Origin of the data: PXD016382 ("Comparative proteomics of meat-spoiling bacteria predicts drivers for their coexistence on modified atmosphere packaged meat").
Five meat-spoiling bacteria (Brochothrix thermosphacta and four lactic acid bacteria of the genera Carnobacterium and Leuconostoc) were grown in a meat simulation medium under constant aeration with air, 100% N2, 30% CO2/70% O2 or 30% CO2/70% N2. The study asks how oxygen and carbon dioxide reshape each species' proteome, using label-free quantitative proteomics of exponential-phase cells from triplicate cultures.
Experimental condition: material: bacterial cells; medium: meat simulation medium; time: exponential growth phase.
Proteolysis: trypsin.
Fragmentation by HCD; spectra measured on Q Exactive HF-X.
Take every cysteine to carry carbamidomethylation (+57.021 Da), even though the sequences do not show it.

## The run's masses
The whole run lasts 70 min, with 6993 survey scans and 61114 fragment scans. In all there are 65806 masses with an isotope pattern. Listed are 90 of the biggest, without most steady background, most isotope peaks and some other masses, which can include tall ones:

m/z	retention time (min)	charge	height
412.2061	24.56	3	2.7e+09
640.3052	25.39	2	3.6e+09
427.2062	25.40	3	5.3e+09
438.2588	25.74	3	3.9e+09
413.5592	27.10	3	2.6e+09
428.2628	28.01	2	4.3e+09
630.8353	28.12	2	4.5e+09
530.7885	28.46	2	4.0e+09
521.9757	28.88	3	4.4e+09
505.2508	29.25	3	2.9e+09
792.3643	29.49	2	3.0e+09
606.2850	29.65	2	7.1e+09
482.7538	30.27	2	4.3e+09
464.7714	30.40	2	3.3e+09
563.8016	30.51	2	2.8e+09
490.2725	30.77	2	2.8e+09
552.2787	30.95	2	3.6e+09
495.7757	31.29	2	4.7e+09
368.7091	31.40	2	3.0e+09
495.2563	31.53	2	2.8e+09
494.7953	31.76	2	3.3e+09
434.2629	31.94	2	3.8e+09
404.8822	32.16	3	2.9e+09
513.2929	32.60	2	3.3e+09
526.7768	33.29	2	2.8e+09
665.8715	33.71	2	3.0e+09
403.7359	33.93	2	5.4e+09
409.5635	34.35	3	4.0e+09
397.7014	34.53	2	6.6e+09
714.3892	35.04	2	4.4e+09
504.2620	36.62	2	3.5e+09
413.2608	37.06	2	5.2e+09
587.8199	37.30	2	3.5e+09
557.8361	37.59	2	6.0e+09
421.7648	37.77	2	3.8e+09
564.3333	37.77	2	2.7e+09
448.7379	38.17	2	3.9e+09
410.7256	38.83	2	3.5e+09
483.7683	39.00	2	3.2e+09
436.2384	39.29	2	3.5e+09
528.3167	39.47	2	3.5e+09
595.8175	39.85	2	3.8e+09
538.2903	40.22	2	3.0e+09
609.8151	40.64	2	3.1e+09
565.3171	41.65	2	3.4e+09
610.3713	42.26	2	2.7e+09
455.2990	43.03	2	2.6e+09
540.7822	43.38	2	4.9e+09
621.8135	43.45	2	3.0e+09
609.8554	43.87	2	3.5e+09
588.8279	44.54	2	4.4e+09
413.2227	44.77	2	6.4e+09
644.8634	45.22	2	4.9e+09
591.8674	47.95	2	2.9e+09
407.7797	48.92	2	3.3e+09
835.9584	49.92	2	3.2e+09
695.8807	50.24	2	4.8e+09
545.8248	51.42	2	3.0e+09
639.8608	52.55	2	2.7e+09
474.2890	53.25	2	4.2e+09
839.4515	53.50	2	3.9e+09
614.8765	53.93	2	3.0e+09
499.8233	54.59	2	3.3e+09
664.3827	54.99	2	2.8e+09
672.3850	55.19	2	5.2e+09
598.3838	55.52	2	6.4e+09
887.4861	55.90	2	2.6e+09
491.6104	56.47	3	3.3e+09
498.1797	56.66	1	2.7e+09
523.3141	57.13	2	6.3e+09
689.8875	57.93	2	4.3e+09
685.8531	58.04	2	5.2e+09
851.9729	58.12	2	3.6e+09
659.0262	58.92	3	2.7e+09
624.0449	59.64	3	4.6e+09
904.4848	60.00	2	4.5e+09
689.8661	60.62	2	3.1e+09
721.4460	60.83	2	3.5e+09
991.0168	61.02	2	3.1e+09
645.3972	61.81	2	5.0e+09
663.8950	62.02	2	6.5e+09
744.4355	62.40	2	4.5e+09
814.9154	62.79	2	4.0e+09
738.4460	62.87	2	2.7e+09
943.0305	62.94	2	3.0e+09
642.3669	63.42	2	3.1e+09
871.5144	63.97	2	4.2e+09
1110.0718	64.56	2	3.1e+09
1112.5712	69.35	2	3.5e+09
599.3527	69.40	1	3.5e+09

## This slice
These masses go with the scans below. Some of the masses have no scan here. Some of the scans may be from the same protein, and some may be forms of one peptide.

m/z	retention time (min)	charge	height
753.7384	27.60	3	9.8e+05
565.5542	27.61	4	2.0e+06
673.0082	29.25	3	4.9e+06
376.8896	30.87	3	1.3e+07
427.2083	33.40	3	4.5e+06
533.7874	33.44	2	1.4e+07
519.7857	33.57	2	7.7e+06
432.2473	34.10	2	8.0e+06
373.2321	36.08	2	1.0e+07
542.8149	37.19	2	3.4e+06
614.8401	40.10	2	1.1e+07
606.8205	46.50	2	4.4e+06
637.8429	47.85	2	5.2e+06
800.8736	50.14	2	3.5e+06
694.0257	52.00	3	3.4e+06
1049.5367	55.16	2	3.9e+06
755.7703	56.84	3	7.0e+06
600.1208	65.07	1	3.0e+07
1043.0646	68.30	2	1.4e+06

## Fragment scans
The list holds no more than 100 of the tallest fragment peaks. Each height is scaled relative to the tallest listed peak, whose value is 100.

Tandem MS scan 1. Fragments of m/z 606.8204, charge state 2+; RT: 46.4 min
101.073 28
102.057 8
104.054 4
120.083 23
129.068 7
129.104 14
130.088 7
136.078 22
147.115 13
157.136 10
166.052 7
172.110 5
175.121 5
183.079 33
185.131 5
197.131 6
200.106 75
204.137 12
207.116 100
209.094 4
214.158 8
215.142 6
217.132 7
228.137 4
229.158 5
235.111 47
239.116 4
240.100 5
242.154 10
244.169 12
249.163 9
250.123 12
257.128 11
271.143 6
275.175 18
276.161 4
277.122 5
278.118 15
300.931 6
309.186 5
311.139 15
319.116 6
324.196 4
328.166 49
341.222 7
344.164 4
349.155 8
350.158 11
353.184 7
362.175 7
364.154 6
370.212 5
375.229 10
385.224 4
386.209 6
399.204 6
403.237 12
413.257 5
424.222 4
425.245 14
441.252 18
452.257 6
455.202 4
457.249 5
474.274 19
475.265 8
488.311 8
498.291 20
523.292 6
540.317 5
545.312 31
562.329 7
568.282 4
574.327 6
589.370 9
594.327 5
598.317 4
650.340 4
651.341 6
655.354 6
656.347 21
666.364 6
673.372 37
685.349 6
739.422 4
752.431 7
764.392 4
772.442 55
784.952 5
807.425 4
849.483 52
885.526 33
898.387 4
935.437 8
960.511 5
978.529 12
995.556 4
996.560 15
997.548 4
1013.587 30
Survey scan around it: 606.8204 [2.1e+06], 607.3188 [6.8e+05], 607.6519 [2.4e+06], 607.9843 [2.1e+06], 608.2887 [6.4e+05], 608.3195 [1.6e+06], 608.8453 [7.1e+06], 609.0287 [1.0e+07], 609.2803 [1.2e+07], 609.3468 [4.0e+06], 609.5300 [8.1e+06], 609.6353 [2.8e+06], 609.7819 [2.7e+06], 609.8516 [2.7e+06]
Proposed peptide: SFEPYTIVEK [secure, 99%]
Explained peaks:
- immonium E, 102.057
- immonium F, 120.083
- y1-H2O, 129.104
- y1-NH3, 130.088
- immonium Y, 136.078
- y1, 147.115
- a2, 207.116
- b2, 235.111
- y2, 276.161
- internal PYT-H2O, 344.164
- internal PYT, 362.175
- b3, 364.154
- y3, 375.229
- y7++, 425.245
- internal PYTI, 475.265
- y4, 488.311
- y5, 589.370
- y6, 752.431
- y7, 849.483
- y8-H2O, 960.511
- y8, 978.529

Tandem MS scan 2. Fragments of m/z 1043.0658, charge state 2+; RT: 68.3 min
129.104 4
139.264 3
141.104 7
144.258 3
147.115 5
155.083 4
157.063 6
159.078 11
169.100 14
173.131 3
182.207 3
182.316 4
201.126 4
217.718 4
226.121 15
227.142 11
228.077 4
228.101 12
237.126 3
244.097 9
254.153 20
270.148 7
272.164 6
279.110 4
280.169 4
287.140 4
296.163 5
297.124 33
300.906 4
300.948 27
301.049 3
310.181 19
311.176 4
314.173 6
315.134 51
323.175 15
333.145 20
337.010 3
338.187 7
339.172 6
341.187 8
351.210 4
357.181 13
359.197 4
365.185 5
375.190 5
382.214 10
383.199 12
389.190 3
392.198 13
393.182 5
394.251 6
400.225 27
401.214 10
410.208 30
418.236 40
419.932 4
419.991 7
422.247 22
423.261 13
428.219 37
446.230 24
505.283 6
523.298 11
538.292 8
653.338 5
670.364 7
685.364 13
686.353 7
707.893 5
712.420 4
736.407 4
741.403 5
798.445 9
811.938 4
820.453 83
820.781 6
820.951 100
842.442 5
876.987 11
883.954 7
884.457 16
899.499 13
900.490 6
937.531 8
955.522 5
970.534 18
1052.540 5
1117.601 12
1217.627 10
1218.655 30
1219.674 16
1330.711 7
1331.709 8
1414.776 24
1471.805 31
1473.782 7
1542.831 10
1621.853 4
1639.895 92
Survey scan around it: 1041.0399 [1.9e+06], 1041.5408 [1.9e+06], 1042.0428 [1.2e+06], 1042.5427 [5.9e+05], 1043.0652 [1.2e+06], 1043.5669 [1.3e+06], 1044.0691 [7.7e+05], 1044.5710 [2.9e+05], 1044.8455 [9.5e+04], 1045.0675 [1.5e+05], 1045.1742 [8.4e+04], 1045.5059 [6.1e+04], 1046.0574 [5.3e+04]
Proposed peptide: ASSSLPAGPVTFATIFDIYK [secure, 99%]
Explained peaks:
- y1-H2O, 129.104
- internal PA-CO, 141.104
- y1, 147.115
- internal GP, 155.083
- b2, 159.078
- internal PA, 169.100
- internal SL-CO, 173.131
- internal SL, 201.126
- internal PAG, 226.121
- b3-H2O, 228.101
- internal GPV, 254.153
- y2, 310.181
- b4-H2O, 315.134
- internal PAGP, 323.175
- b4, 333.145
- internal SSSL, 375.190
- a5, 418.236
- internal PAGPV, 422.247
- y3, 423.261
- b5-H2O, 428.219
- b5, 446.230
- internal PAGPVT, 523.298
- y4, 538.292
- b8-H2O, 653.338
- y5, 685.364
- y12++, 707.893
- y13++, 736.407
- y6, 798.445
- y15-NH3++, 811.938
- y15++, 820.453
- y15++ isotope, 820.951
- y16++, 876.987
- y7, 899.499
- y18-NH3++, 955.522
- y8, 970.534
- y9, 1117.601
- y10, 1218.655
- y12, 1414.776
- y13, 1471.805
- y14, 1542.831
- y15, 1639.895

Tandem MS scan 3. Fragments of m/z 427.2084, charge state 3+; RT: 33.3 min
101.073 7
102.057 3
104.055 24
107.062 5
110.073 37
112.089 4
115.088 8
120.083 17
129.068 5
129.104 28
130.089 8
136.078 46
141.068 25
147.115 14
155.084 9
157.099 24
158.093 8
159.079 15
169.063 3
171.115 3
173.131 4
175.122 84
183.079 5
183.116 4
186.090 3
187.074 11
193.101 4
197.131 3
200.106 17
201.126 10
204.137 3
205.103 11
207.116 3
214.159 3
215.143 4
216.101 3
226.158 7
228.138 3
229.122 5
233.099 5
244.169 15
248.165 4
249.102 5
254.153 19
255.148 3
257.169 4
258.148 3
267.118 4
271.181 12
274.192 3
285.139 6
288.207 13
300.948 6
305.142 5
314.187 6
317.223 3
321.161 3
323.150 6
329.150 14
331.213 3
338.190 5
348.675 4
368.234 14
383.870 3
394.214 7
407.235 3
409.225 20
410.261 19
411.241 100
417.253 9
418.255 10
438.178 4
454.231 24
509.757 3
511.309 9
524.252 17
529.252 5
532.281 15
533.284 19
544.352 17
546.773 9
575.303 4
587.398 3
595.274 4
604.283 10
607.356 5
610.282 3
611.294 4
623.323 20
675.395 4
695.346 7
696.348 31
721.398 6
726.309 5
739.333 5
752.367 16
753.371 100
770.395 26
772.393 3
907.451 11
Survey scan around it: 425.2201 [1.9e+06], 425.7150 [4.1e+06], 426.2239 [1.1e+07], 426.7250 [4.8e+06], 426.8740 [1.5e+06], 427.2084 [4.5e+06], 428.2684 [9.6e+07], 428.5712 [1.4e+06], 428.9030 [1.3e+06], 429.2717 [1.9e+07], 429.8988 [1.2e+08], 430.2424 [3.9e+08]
Proposed peptide: ADGQHFVDAYR picked at isotope +1 [secure, 99%]
Explained peaks:
- immonium Q, 101.073
- immonium H, 110.073
- immonium R-NH3, 112.089
- immonium F, 120.083
- immonium Y, 136.078
- y1-NH3, 158.093
- a2, 159.079
- b2-H2O, 169.063
- y1, 175.122
- internal GQ, 186.090
- b2, 187.074
- a3, 216.101
- internal HF, 285.139
- y2-NH3, 321.161
- internal GQH, 323.150
- y2, 338.190
- y3, 409.225
- internal DGQH, 438.178
- y7++, 454.231
- y4, 524.252
- y9++, 546.773
- y10++, 604.283
- y5, 623.323
- y6-NH3, 753.371
- y6, 770.395
- y7, 907.451

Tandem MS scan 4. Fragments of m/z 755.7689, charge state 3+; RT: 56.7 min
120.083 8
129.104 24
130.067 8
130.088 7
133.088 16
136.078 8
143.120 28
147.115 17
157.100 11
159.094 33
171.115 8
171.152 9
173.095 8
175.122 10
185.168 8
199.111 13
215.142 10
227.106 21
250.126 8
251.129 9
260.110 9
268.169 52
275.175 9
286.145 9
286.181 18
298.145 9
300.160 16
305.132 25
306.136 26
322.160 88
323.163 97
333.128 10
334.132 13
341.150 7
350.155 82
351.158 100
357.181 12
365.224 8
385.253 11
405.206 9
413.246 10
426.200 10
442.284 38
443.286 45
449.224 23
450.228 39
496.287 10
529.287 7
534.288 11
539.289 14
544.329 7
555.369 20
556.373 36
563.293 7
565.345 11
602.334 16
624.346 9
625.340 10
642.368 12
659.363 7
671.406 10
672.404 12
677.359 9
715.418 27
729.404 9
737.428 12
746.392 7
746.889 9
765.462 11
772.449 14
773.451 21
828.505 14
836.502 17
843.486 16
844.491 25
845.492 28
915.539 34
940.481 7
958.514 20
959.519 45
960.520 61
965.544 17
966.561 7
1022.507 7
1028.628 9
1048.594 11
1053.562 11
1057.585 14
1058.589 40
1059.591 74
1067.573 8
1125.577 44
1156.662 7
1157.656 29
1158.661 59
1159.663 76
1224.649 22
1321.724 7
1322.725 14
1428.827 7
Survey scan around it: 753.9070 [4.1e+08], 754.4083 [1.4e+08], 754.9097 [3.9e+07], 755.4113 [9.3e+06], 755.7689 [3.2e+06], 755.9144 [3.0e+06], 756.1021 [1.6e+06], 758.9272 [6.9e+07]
Proposed peptide: GIPEAQIKPTAMISLINNVQK [secure, 99%]
Explained peaks:
- y1-H2O, 129.104
- y1-NH3, 130.088
- a2, 143.120
- y1, 147.115
- b2, 171.115
- b3, 268.169
- y2, 275.175
- y5, 602.334
- y6, 715.418
- y7, 828.505
- y8, 915.539
- y9, 1028.628
- y10, 1159.663
Apparently also in the isolation window: ATIVCEASLSLFAK (2+, m/z 755.41): b2 173.095, b3 286.181, y3 365.224, b4 385.253, y5 565.345, y7 765.462, y8 836.502, y9 965.544, y10 1125.577, y11 1224.649

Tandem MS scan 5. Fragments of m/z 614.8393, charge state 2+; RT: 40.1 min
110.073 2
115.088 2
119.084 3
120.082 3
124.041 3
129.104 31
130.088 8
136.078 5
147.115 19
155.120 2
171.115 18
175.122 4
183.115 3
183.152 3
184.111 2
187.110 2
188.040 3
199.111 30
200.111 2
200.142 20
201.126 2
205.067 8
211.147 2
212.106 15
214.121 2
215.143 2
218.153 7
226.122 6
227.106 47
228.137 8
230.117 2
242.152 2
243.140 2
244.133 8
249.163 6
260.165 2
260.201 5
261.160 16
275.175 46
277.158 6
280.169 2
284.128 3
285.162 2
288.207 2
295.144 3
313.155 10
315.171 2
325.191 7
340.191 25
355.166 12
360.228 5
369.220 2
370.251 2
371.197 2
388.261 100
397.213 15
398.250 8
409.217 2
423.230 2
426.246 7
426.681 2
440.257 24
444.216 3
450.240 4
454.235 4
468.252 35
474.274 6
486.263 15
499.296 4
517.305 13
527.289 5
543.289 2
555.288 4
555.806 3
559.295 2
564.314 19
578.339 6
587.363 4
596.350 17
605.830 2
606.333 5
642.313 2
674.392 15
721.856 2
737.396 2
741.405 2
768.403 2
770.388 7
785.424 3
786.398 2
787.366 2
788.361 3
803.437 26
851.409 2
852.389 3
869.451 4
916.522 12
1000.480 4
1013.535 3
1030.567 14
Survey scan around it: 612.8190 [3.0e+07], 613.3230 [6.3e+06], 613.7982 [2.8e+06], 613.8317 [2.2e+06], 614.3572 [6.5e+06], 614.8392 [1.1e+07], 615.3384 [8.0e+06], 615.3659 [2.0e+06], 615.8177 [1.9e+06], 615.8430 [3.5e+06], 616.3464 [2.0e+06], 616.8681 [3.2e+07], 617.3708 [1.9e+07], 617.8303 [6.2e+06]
Proposed peptide: TPNIESLNVNK [secure, 99%]
Explained peaks:
- y1-H2O, 129.104
- y1-NH3, 130.088
- y1, 147.115
- a2, 171.115
- b2, 199.111
- y2-NH3, 244.133
- y2, 261.160
- a3, 285.162
- b3-H2O, 295.144
- b3, 313.155
- internal SLN, 315.171
- internal PNI, 325.191
- y3, 360.228
- b4-NH3, 409.217
- b4, 426.246
- internal NIES, 444.216
- internal PNIE, 454.235
- y4, 474.274
- a5, 527.289
- b5, 555.288
- y10-NH3++, 555.806
- y10++, 564.314
- y5, 587.363
- prec-H2O++, 605.830
- b6, 642.313
- y6, 674.392
- b7-H2O, 737.396
- y7-H2O, 785.424
- y7, 803.437
- b8, 869.451
- y8, 916.522
- y9-NH3, 1013.535
- y9, 1030.567

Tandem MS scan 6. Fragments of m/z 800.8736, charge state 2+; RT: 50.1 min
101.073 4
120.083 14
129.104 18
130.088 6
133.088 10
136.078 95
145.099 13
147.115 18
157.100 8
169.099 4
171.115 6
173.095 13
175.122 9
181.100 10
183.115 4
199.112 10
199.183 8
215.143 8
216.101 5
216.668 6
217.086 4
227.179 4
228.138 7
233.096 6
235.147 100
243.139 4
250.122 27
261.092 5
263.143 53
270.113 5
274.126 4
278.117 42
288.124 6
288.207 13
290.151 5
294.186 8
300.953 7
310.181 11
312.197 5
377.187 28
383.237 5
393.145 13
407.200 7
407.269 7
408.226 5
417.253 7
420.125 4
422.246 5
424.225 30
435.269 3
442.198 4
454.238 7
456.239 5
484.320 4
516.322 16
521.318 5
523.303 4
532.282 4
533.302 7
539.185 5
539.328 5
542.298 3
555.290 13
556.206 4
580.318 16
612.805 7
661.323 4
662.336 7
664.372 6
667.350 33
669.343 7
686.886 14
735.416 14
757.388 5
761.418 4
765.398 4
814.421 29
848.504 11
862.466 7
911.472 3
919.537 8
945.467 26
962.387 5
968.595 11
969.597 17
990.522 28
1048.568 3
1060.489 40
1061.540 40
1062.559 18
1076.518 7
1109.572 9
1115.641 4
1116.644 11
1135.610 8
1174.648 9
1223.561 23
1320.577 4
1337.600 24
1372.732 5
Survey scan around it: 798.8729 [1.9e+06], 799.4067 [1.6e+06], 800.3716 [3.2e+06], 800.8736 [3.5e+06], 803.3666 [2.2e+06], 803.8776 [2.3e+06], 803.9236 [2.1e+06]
Proposed peptide: VYNYDMFSGVNYK picked at isotope +1 [secure, 99%]
Explained peaks:
- immonium F, 120.083
- y1-H2O, 129.104
- y1-NH3, 130.088
- immonium Y, 136.078
- y1, 147.115
- internal GV, 157.100
- a2, 235.147
- internal YN-CO, 250.122
- b2, 263.143
- internal YN, 278.117
- y2, 310.181
- b3, 377.187
- internal NYD, 393.145
- y3-NH3, 407.200
- y3, 424.225
- y5, 580.318
- y6, 667.350
- y7, 814.421
- y8, 945.467
- y9, 1060.489
- y10, 1223.561
- y11-NH3, 1320.577
- y11, 1337.600

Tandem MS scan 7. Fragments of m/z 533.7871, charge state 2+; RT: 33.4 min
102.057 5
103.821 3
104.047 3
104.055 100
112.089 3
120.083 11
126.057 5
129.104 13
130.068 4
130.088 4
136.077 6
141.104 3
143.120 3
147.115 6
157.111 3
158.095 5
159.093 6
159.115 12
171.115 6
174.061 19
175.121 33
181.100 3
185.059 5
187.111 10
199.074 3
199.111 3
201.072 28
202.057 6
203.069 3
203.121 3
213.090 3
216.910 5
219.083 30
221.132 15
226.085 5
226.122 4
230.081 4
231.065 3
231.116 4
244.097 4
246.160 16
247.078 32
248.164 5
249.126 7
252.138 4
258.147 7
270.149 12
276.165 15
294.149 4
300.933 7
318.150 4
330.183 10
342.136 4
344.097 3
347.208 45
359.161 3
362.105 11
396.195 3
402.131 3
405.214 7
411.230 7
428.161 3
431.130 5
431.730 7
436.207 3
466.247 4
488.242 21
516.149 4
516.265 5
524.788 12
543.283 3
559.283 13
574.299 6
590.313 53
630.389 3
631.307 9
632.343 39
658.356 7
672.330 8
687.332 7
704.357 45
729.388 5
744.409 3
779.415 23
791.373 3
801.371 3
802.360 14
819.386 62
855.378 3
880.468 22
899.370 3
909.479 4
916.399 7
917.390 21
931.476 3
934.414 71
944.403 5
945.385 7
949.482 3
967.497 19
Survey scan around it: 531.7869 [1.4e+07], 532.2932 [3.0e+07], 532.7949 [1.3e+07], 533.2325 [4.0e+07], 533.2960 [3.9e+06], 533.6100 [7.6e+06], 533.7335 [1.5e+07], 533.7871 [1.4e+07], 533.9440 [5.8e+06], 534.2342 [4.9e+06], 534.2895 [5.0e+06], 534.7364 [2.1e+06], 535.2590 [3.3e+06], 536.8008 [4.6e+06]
Proposed peptide: VSTFVQETR [secure, 99%]
Explained peaks:
- immonium E, 102.057
- immonium R-NH3, 112.089
- immonium F, 120.083
- y1-H2O, 157.111
- y1-NH3, 158.095
- a2, 159.115
- y1, 175.121
- b2, 187.111
- b3-H2O, 270.149
- y3, 405.214
- y7-H2O++, 431.730
- y5, 632.343
- y6, 779.415
- y7, 880.468
- y8-H2O, 949.482
- y8, 967.497
Apparently also in the isolation window: MDDNGWTAR (2+, m/z 533.23): y2 246.160, b2 247.078, y3 347.208, b3 362.105, y5 590.313, y6 704.357, y7 819.386, y8 934.414

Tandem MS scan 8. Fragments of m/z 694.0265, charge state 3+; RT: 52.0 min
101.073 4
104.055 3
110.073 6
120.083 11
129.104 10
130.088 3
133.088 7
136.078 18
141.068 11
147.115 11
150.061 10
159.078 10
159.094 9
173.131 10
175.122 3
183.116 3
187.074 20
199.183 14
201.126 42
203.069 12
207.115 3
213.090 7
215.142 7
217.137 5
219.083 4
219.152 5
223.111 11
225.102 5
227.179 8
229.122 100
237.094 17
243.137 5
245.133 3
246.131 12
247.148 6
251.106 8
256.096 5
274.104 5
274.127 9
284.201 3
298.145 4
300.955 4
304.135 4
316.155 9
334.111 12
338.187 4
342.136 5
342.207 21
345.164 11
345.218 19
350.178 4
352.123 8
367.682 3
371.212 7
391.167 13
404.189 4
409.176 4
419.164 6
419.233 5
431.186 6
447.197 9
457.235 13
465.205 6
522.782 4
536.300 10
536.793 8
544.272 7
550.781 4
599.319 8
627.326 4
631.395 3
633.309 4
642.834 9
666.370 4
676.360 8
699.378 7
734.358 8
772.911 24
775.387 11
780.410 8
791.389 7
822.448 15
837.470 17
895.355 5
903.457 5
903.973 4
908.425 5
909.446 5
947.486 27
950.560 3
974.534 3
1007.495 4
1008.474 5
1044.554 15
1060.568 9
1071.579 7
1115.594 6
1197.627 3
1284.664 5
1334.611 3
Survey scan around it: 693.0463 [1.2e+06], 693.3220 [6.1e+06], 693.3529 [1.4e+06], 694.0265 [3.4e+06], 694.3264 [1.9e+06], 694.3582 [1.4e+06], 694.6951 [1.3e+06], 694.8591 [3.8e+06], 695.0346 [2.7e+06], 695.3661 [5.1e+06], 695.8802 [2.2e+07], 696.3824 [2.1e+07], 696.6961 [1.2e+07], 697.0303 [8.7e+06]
Proposed peptide: ADSYVFLSHLGVDETTPTK [probable, 90%]
Explained peaks:
- immonium H, 110.073
- immonium F, 120.083
- y1-H2O, 129.104
- y1-NH3, 130.088
- immonium Y, 136.078
- y1, 147.115
- a2, 159.078
- b2, 187.074
- b3-H2O, 256.096
- b3, 274.104
- internal LSH, 338.187
- y3, 345.218
- internal SYV, 350.178
- b4-H2O, 419.164
- internal DSYV, 465.205
- y11++, 599.319
- y12++, 642.834
- y6, 676.360
- y13++, 699.378
- y14++, 772.911
- y7, 791.389
- y15++, 822.448
- y16++, 903.973
- y9, 947.486
- y10, 1060.568
- y11, 1197.627
- y12, 1284.664
Apparently also in the isolation window: SFMDKGELVPDEVTNGIVK (3+, m/z 693.36): b8 908.425, y9 974.534, b9 1007.495, y10 1071.579

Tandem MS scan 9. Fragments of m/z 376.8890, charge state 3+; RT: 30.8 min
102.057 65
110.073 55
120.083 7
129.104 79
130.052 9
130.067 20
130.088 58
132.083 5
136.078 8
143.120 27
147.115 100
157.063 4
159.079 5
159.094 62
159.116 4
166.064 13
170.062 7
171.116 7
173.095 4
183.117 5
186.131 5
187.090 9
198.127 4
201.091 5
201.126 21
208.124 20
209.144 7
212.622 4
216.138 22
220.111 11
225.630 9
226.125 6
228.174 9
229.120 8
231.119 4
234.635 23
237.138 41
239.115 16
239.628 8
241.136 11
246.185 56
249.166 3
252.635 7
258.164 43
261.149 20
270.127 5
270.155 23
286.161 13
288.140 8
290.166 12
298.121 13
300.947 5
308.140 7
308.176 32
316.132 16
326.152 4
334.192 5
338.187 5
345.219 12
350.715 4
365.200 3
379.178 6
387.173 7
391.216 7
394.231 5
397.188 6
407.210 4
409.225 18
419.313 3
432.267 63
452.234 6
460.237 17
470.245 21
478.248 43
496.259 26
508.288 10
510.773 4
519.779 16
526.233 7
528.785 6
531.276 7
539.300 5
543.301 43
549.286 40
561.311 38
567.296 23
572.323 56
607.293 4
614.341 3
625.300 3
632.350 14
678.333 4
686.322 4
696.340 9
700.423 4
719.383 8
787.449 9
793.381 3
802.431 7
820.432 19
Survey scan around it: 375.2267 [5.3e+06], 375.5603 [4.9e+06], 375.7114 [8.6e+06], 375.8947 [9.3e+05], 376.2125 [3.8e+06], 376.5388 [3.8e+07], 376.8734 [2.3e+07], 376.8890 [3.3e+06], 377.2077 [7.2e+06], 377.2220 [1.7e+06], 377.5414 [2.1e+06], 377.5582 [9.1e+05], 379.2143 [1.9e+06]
Proposed peptide: IDISKPVNSR [probable, 90%]
Explained peaks:
- a2, 201.126
- b2, 229.120
- y6++, 350.715
- y7++, 394.231
- y9++, 508.288
- y5, 572.323
- y6, 700.423
- y7, 787.449

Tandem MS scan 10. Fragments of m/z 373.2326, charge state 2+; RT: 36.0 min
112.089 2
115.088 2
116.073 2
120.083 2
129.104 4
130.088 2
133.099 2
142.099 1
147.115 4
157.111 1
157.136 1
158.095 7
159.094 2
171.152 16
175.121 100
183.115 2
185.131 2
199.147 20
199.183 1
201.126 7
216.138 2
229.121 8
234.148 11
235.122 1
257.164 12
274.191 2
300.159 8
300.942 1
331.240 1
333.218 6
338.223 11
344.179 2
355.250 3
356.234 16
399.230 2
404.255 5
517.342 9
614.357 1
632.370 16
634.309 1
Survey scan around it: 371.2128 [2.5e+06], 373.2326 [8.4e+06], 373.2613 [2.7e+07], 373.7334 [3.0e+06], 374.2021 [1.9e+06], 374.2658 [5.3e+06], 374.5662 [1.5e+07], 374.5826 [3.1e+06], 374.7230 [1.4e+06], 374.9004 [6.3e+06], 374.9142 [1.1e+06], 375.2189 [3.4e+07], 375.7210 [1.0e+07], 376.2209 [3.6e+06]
Proposed peptide: IDLAVSK [secure, 99%]
Explained peaks:
- y1-H2O, 129.104
- y1-NH3, 130.088
- y1, 147.115
- a2, 201.126
- y2-H2O, 216.138
- b2, 229.121
- y2, 234.148
- internal DLA, 300.159
- y3, 333.218
- internal DLAV, 399.230
- y4, 404.255
- y5, 517.342
- y6-H2O, 614.357
- y6, 632.370

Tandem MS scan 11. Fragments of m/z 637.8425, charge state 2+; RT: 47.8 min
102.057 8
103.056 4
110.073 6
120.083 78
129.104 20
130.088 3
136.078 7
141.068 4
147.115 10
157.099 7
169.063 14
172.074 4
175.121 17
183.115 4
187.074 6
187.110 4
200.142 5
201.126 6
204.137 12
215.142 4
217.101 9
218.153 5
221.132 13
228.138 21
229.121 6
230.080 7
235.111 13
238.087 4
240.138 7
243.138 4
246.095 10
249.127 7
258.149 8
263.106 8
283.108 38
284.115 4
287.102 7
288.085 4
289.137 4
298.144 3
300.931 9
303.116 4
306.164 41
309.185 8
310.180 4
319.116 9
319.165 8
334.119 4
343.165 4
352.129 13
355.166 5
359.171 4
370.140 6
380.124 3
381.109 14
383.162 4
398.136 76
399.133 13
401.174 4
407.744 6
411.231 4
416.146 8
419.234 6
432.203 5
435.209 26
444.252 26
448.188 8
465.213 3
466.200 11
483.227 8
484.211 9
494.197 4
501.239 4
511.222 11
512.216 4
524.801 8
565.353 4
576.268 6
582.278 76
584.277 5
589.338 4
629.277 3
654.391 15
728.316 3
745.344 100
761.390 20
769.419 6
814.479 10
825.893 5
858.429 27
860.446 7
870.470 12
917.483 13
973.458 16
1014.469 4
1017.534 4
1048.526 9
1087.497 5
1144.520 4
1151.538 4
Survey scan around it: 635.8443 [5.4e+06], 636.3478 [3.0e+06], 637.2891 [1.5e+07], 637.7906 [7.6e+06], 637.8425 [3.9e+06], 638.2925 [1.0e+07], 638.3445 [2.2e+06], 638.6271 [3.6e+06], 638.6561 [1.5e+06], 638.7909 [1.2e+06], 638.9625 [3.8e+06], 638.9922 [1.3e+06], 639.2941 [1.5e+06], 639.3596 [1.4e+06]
Proposed peptide: GVTFTDPIPEAK [secure, 99%]
Explained peaks:
- immonium E, 102.057
- immonium F, 120.083
- a2, 129.104
- y1-NH3, 130.088
- y1, 147.115
- b2, 157.099
- y2-H2O, 200.142
- y2-NH3, 201.126
- y2, 218.153
- b3-H2O, 240.138
- b3, 258.149
- y4, 444.252
- y6, 654.391
- y7, 769.419
- y8, 870.470
- y9, 1017.534
Apparently also in the isolation window: EGNDLYFEMR (2+, m/z 637.29): y1 175.121, b2 187.074, y2 306.164, b4 416.146, y3 435.209, y4 582.278, y5 745.344, y6 858.429, y7 973.458, y8 1087.497, y9 1144.520

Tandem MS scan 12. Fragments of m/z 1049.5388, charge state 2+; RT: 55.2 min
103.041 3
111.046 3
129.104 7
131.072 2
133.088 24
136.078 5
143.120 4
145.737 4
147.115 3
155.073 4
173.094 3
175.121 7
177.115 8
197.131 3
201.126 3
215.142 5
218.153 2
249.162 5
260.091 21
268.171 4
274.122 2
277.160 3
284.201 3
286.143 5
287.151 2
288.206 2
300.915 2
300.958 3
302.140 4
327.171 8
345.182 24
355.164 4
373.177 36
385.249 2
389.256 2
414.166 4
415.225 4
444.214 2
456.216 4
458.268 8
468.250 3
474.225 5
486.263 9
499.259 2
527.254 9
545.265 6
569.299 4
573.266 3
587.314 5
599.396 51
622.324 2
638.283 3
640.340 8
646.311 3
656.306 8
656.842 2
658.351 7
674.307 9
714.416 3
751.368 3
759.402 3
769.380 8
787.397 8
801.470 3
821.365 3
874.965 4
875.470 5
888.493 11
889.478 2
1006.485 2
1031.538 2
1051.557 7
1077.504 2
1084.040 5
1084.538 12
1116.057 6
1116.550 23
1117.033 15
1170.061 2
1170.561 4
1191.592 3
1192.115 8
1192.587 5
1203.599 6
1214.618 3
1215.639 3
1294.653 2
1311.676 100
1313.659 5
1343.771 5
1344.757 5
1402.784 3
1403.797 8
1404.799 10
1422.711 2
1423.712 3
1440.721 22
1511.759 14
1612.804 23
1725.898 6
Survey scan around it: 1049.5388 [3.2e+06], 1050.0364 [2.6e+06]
Proposed peptide: SDGIITAEPYYSSDPLTLR [secure, 99%]
Explained peaks:
- immonium Y, 136.078
- internal TA, 173.094
- y1, 175.121
- internal IT-H2O, 197.131
- internal IT, 215.142
- b3, 260.091
- internal GII, 284.201
- internal DGI, 286.143
- y2, 288.206
- internal TAE, 302.140
- a4, 345.182
- b4-H2O, 355.164
- b4, 373.177
- internal GIIT, 385.249
- y3, 389.256
- internal ITAE, 415.225
- a5, 458.268
- b5-H2O, 468.250
- b5, 486.263
- b6-H2O, 569.299
- b6, 587.314
- y5, 599.396
- b7-H2O, 640.340
- b7, 658.351
- y6, 714.416
- a8, 759.402
- b8-H2O, 769.380
- b8, 787.397
- y8, 888.493
- y9, 1051.557
- y10, 1214.618
- y11-NH3, 1294.653
- y11, 1311.676
- y12-H2O, 1422.711
- y12-H2O isotope, 1423.712
- y12, 1440.721
- y13, 1511.759
- y14, 1612.804
- y15, 1725.898

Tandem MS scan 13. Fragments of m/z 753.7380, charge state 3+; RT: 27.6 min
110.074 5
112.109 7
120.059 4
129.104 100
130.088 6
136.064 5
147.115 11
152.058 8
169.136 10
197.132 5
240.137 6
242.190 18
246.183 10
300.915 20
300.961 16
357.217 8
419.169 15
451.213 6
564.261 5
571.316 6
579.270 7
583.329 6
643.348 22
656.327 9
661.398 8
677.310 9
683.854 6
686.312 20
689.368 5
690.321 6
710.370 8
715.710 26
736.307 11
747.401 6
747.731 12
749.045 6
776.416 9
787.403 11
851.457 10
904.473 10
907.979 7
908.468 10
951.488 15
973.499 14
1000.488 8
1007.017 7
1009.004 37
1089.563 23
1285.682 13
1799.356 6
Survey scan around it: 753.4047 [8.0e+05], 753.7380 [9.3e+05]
Proposed peptide: IKDSNGTEKPVGGAQDTGTGVVK picked at isotope +1 [probable, 90%]
Explained peaks:
- y1-H2O, 129.104
- y1-NH3, 130.088
- y1, 147.115
- b2, 242.190
- y2, 246.183
- b3, 357.217
- y14++, 643.348
- y7, 661.398
- prec-H2O+++, 747.401
- prec-NH3+++, 747.731
- y8, 776.416
- y9, 904.473
- y19++, 907.979
- y20++, 951.488
- b9, 973.499
- y21-NH3++, 1000.488
- b21++, 1007.017
- y21++, 1009.004
- y12, 1089.563
- y14, 1285.682

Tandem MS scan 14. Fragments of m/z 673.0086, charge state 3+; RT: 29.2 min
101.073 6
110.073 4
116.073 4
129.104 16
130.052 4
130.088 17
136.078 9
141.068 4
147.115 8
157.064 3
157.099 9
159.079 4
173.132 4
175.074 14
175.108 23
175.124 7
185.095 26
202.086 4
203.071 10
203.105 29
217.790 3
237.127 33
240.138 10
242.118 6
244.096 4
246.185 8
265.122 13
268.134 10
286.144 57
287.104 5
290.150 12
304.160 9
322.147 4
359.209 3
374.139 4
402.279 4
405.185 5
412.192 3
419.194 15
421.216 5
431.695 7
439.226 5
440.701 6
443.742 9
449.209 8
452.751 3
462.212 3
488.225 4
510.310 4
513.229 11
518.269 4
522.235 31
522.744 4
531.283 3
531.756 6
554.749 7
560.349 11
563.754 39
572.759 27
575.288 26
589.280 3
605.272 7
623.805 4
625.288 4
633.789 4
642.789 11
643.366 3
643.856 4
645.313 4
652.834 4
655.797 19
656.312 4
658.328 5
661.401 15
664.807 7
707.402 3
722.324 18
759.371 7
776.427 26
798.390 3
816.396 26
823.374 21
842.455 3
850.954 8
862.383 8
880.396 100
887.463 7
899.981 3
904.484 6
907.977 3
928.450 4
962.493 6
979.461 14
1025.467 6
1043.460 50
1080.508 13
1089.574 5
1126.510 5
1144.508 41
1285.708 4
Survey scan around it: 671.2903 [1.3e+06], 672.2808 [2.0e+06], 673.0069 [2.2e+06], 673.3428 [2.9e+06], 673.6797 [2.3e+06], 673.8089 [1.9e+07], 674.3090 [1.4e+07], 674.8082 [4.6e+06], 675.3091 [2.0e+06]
Proposed peptide: DSNGTEKPVGGAQDTGTGVVK [secure, 99%]
Explained peaks:
- immonium Q, 101.073
- y1-H2O, 129.104
- y1-NH3, 130.088
- y1, 147.115
- y3++, 173.132
- a2, 175.074
- b2, 203.071
- y2, 246.185
- b4, 374.139
- y4, 402.279
- y9-H2O++, 443.742
- y9++, 452.751
- b11-NH3++, 513.229
- y6, 560.349
- y7, 661.401
- y15++, 707.402
- y8, 776.427
- y18-NH3++, 842.455
- y18++, 850.954
- y9-NH3, 887.463
- y9, 904.484
- y19++, 907.977
- b9, 928.450
- b11-NH3, 1025.467
- y12, 1089.574
- y14, 1285.708
Apparently also in the isolation window: TTTYGTM[Oxidation]GVEDR (2+, m/z 673.81): b2 203.105, y2 290.150, y3 419.194, y4 518.269, y5 575.288, y6 722.324, y7 823.374, y8 880.396, y9 1043.460, y10 1144.508

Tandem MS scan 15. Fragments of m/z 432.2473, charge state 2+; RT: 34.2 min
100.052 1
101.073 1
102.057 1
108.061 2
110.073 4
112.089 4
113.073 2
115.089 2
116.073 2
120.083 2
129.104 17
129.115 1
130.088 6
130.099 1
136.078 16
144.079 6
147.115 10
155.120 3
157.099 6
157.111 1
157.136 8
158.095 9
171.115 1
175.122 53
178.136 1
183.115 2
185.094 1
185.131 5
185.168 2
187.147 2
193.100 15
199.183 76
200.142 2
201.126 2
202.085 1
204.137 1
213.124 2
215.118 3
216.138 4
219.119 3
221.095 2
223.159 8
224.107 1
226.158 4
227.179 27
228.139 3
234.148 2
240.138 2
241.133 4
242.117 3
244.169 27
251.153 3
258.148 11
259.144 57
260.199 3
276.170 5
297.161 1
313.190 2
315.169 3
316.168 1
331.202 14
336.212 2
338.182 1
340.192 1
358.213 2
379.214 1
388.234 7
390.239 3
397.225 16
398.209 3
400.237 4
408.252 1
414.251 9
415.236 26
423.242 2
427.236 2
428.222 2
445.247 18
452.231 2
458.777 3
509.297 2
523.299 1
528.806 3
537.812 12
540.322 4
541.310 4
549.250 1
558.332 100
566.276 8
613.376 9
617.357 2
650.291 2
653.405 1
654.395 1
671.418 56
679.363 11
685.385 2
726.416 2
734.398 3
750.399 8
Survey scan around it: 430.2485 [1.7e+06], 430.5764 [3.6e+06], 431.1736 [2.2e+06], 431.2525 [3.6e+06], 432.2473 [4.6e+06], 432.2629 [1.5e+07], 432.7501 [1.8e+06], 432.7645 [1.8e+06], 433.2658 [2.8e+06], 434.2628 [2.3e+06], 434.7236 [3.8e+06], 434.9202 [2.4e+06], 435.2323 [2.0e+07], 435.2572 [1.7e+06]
Proposed peptide: LAINNYR [secure, 99%]
Explained peaks:
- immonium R-NH3, 112.089
- immonium R, 129.115
- immonium Y, 136.078
- y1-H2O, 157.111
- a2, 157.136
- y1-NH3, 158.095
- y1, 175.122
- b2, 185.131
- prec-H2O++, 423.242
- y3, 452.231
- y4-NH3, 549.250
- y4, 566.276
- y5, 679.363
- y6, 750.399

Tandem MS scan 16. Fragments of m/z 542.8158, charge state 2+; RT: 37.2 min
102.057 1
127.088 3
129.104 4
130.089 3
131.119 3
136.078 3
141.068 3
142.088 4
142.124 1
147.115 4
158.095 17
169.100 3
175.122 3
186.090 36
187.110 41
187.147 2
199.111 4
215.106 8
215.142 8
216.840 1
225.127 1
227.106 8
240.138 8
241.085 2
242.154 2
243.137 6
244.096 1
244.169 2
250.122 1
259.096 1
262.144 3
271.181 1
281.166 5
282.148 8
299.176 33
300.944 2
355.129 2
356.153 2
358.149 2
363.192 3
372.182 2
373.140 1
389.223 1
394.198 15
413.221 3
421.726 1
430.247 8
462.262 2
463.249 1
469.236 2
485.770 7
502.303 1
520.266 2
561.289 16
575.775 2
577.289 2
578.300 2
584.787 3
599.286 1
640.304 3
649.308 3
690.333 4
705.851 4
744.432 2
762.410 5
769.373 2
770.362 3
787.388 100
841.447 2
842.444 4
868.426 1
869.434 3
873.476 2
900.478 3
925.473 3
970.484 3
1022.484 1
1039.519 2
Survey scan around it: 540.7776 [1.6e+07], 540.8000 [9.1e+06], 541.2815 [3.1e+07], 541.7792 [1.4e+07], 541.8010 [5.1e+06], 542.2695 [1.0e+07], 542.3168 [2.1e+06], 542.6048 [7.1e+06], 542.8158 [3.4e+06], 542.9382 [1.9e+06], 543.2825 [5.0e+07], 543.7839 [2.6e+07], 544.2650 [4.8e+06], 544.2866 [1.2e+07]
Proposed peptide: IPEEIINQK picked at isotope +1 [probable, 85%]
Explained peaks:
- immonium E, 102.057
- y1-H2O, 129.104
- y1-NH3, 130.089
- y1, 147.115
- y3, 389.223
- b4, 469.236
- y8++, 485.770
- y4, 502.303
- y6, 744.432
- y7, 873.476

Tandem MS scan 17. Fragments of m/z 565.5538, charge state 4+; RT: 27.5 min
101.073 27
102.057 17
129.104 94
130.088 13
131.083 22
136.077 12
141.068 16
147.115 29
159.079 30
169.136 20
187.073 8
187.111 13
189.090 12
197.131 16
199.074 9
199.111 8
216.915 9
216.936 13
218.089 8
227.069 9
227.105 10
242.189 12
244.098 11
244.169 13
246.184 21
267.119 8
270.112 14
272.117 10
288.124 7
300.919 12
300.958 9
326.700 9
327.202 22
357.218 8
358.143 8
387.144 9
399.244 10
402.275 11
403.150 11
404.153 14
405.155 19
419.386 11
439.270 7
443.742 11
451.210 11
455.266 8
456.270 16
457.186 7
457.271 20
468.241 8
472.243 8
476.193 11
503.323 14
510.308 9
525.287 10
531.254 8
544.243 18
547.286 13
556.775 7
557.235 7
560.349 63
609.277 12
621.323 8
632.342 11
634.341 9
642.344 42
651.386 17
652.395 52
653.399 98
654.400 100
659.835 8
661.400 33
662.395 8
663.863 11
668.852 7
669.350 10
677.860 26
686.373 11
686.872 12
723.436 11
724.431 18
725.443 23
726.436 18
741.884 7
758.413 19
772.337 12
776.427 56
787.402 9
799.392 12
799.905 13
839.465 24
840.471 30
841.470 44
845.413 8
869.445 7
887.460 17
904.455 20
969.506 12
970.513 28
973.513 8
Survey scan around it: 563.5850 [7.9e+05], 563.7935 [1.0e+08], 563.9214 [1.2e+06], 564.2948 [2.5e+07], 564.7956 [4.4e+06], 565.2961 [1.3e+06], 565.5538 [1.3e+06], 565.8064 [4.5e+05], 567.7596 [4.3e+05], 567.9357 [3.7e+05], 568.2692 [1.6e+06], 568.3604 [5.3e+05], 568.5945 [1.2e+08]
Proposed peptide: IKDSNGTEKPVGGAQDTGTGVVK picked at isotope +1 [secure, 99%]
Explained peaks:
- immonium Q, 101.073
- immonium E, 102.057
- y1-H2O, 129.104
- y1-NH3, 130.088
- y1, 147.115
- b2, 242.189
- y2, 246.184
- internal GTE-H2O, 270.112
- internal GTE, 288.124
- b3, 357.218
- y4, 402.275
- y9-H2O++, 443.742
- y5, 503.323
- y6, 560.349
- y14-H2O++, 634.341
- b13++, 642.344
- y7, 661.400
- b14-H2O++, 668.852
- b14-NH3++, 669.350
- b14++, 677.860
- b15++, 741.884
- y8-H2O, 758.413
- y8, 776.427
- b16++, 799.392
- b8, 845.413
- b18-H2O++, 869.445
- y9-NH3, 887.460
- b9, 973.513

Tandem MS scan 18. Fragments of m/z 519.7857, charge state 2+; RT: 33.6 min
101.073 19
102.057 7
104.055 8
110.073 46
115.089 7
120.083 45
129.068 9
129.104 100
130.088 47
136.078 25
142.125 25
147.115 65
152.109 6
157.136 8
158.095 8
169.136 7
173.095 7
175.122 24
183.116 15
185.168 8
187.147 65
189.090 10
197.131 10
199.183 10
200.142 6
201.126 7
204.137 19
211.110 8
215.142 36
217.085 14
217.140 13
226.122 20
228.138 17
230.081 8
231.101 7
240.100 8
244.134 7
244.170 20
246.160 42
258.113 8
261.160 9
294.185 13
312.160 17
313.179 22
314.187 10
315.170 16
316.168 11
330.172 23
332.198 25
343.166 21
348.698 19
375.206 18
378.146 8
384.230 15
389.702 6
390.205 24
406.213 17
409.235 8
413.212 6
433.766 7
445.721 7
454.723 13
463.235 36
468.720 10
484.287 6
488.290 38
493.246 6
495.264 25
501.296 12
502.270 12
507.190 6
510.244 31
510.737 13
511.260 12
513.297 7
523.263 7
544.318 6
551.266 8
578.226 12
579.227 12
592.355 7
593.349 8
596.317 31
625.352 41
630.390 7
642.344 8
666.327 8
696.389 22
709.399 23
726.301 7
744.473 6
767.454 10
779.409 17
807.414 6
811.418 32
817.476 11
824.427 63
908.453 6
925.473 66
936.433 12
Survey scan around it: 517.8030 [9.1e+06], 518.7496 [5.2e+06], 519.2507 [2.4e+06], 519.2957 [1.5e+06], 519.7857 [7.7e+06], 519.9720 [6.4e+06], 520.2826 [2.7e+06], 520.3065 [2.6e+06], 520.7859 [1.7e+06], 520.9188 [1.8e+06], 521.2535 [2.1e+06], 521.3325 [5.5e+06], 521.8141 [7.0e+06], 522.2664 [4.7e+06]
Proposed peptide: ITDLTYQGK [secure, 99%]
Explained peaks:
- immonium Q, 101.073
- y1-H2O, 129.104
- y1-NH3, 130.088
- immonium Y, 136.078
- y1, 147.115
- a2, 187.147
- b2-H2O, 197.131
- y2, 204.137
- b2, 215.142
- b3-H2O, 312.160
- y3-H2O, 314.187
- y3-NH3, 315.170
- b3, 330.172
- y3, 332.198
- y4, 495.264
- y5, 596.317
- y6, 709.399
- y7, 824.427
- y8-NH3, 908.453
- y8, 925.473

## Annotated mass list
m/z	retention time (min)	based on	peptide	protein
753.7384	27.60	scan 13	IKDSNGTEKPVGGAQDTGTGVVK picked at isotope +1	5'-nucleotidase C-terminal domain-containing protein (A0AAW8RA06)
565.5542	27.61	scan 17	IKDSNGTEKPVGGAQDTGTGVVK picked at isotope +1	5'-nucleotidase C-terminal domain-containing protein (A0AAW8RA06)
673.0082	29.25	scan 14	DSNGTEKPVGGAQDTGTGVVK	5'-nucleotidase C-terminal domain-containing protein (A0AAW8RA06)
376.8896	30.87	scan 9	IDISKPVNSR	5'-nucleotidase C-terminal domain-containing protein (A0AAW8RA06)
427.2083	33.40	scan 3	ADGQHFVDAYR picked at isotope +1	5'-nucleotidase C-terminal domain-containing protein (A0AAW8RA06)
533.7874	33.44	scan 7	VSTFVQETR	5'-nucleotidase C-terminal domain-containing protein (A0AAW8RA06)
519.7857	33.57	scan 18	ITDLTYQGK	5'-nucleotidase C-terminal domain-containing protein (A0AAW8RA06)
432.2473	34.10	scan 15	LAINNYR	5'-nucleotidase C-terminal domain-containing protein (A0AAW8RA06)
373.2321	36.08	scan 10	IDLAVSK	5'-nucleotidase C-terminal domain-containing protein (A0AAW8RA06)
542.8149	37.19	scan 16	IPEEIINQK picked at isotope +1	5'-nucleotidase C-terminal domain-containing protein (A0AAW8RA06)
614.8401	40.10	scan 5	TPNIESLNVNK	5'-nucleotidase C-terminal domain-containing protein (A0AAW8RA06)
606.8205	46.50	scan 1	SFEPYTIVEK	5'-nucleotidase C-terminal domain-containing protein (A0AAW8RA06)
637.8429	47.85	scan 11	GVTFTDPIPEAK	5'-nucleotidase C-terminal domain-containing protein (A0AAW8RA06)
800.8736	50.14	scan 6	VYNYDMFSGVNYK picked at isotope +1	a variant or close relative of 5'-nucleotidase C-terminal domain-containing protein (A0AAW8RA06)
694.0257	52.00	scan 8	ADSYVFLSHLGVDETTPTK	5'-nucleotidase C-terminal domain-containing protein (A0AAW8RA06)
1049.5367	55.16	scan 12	SDGIITAEPYYSSDPLTLR	5'-nucleotidase C-terminal domain-containing protein (A0AAW8RA06)
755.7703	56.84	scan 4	GIPEAQIKPTAMISLINNVQK	5'-nucleotidase C-terminal domain-containing protein (A0AAW8RA06)
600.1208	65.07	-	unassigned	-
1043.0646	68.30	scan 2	ASSSLPAGPVTFATIFDIYK	5'-nucleotidase C-terminal domain-containing protein (A0AAW8RA06)

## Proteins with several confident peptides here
- Scans 1, 2, 3, 4, 5, 6, 7, 8, 9, 10, 11, 12, 13, 14, 15, 16, 17 and 18: 17 peptides of 5'-nucleotidase C-terminal domain-containing protein (MX635_08890, A0AAW8RA06) or of its close relatives.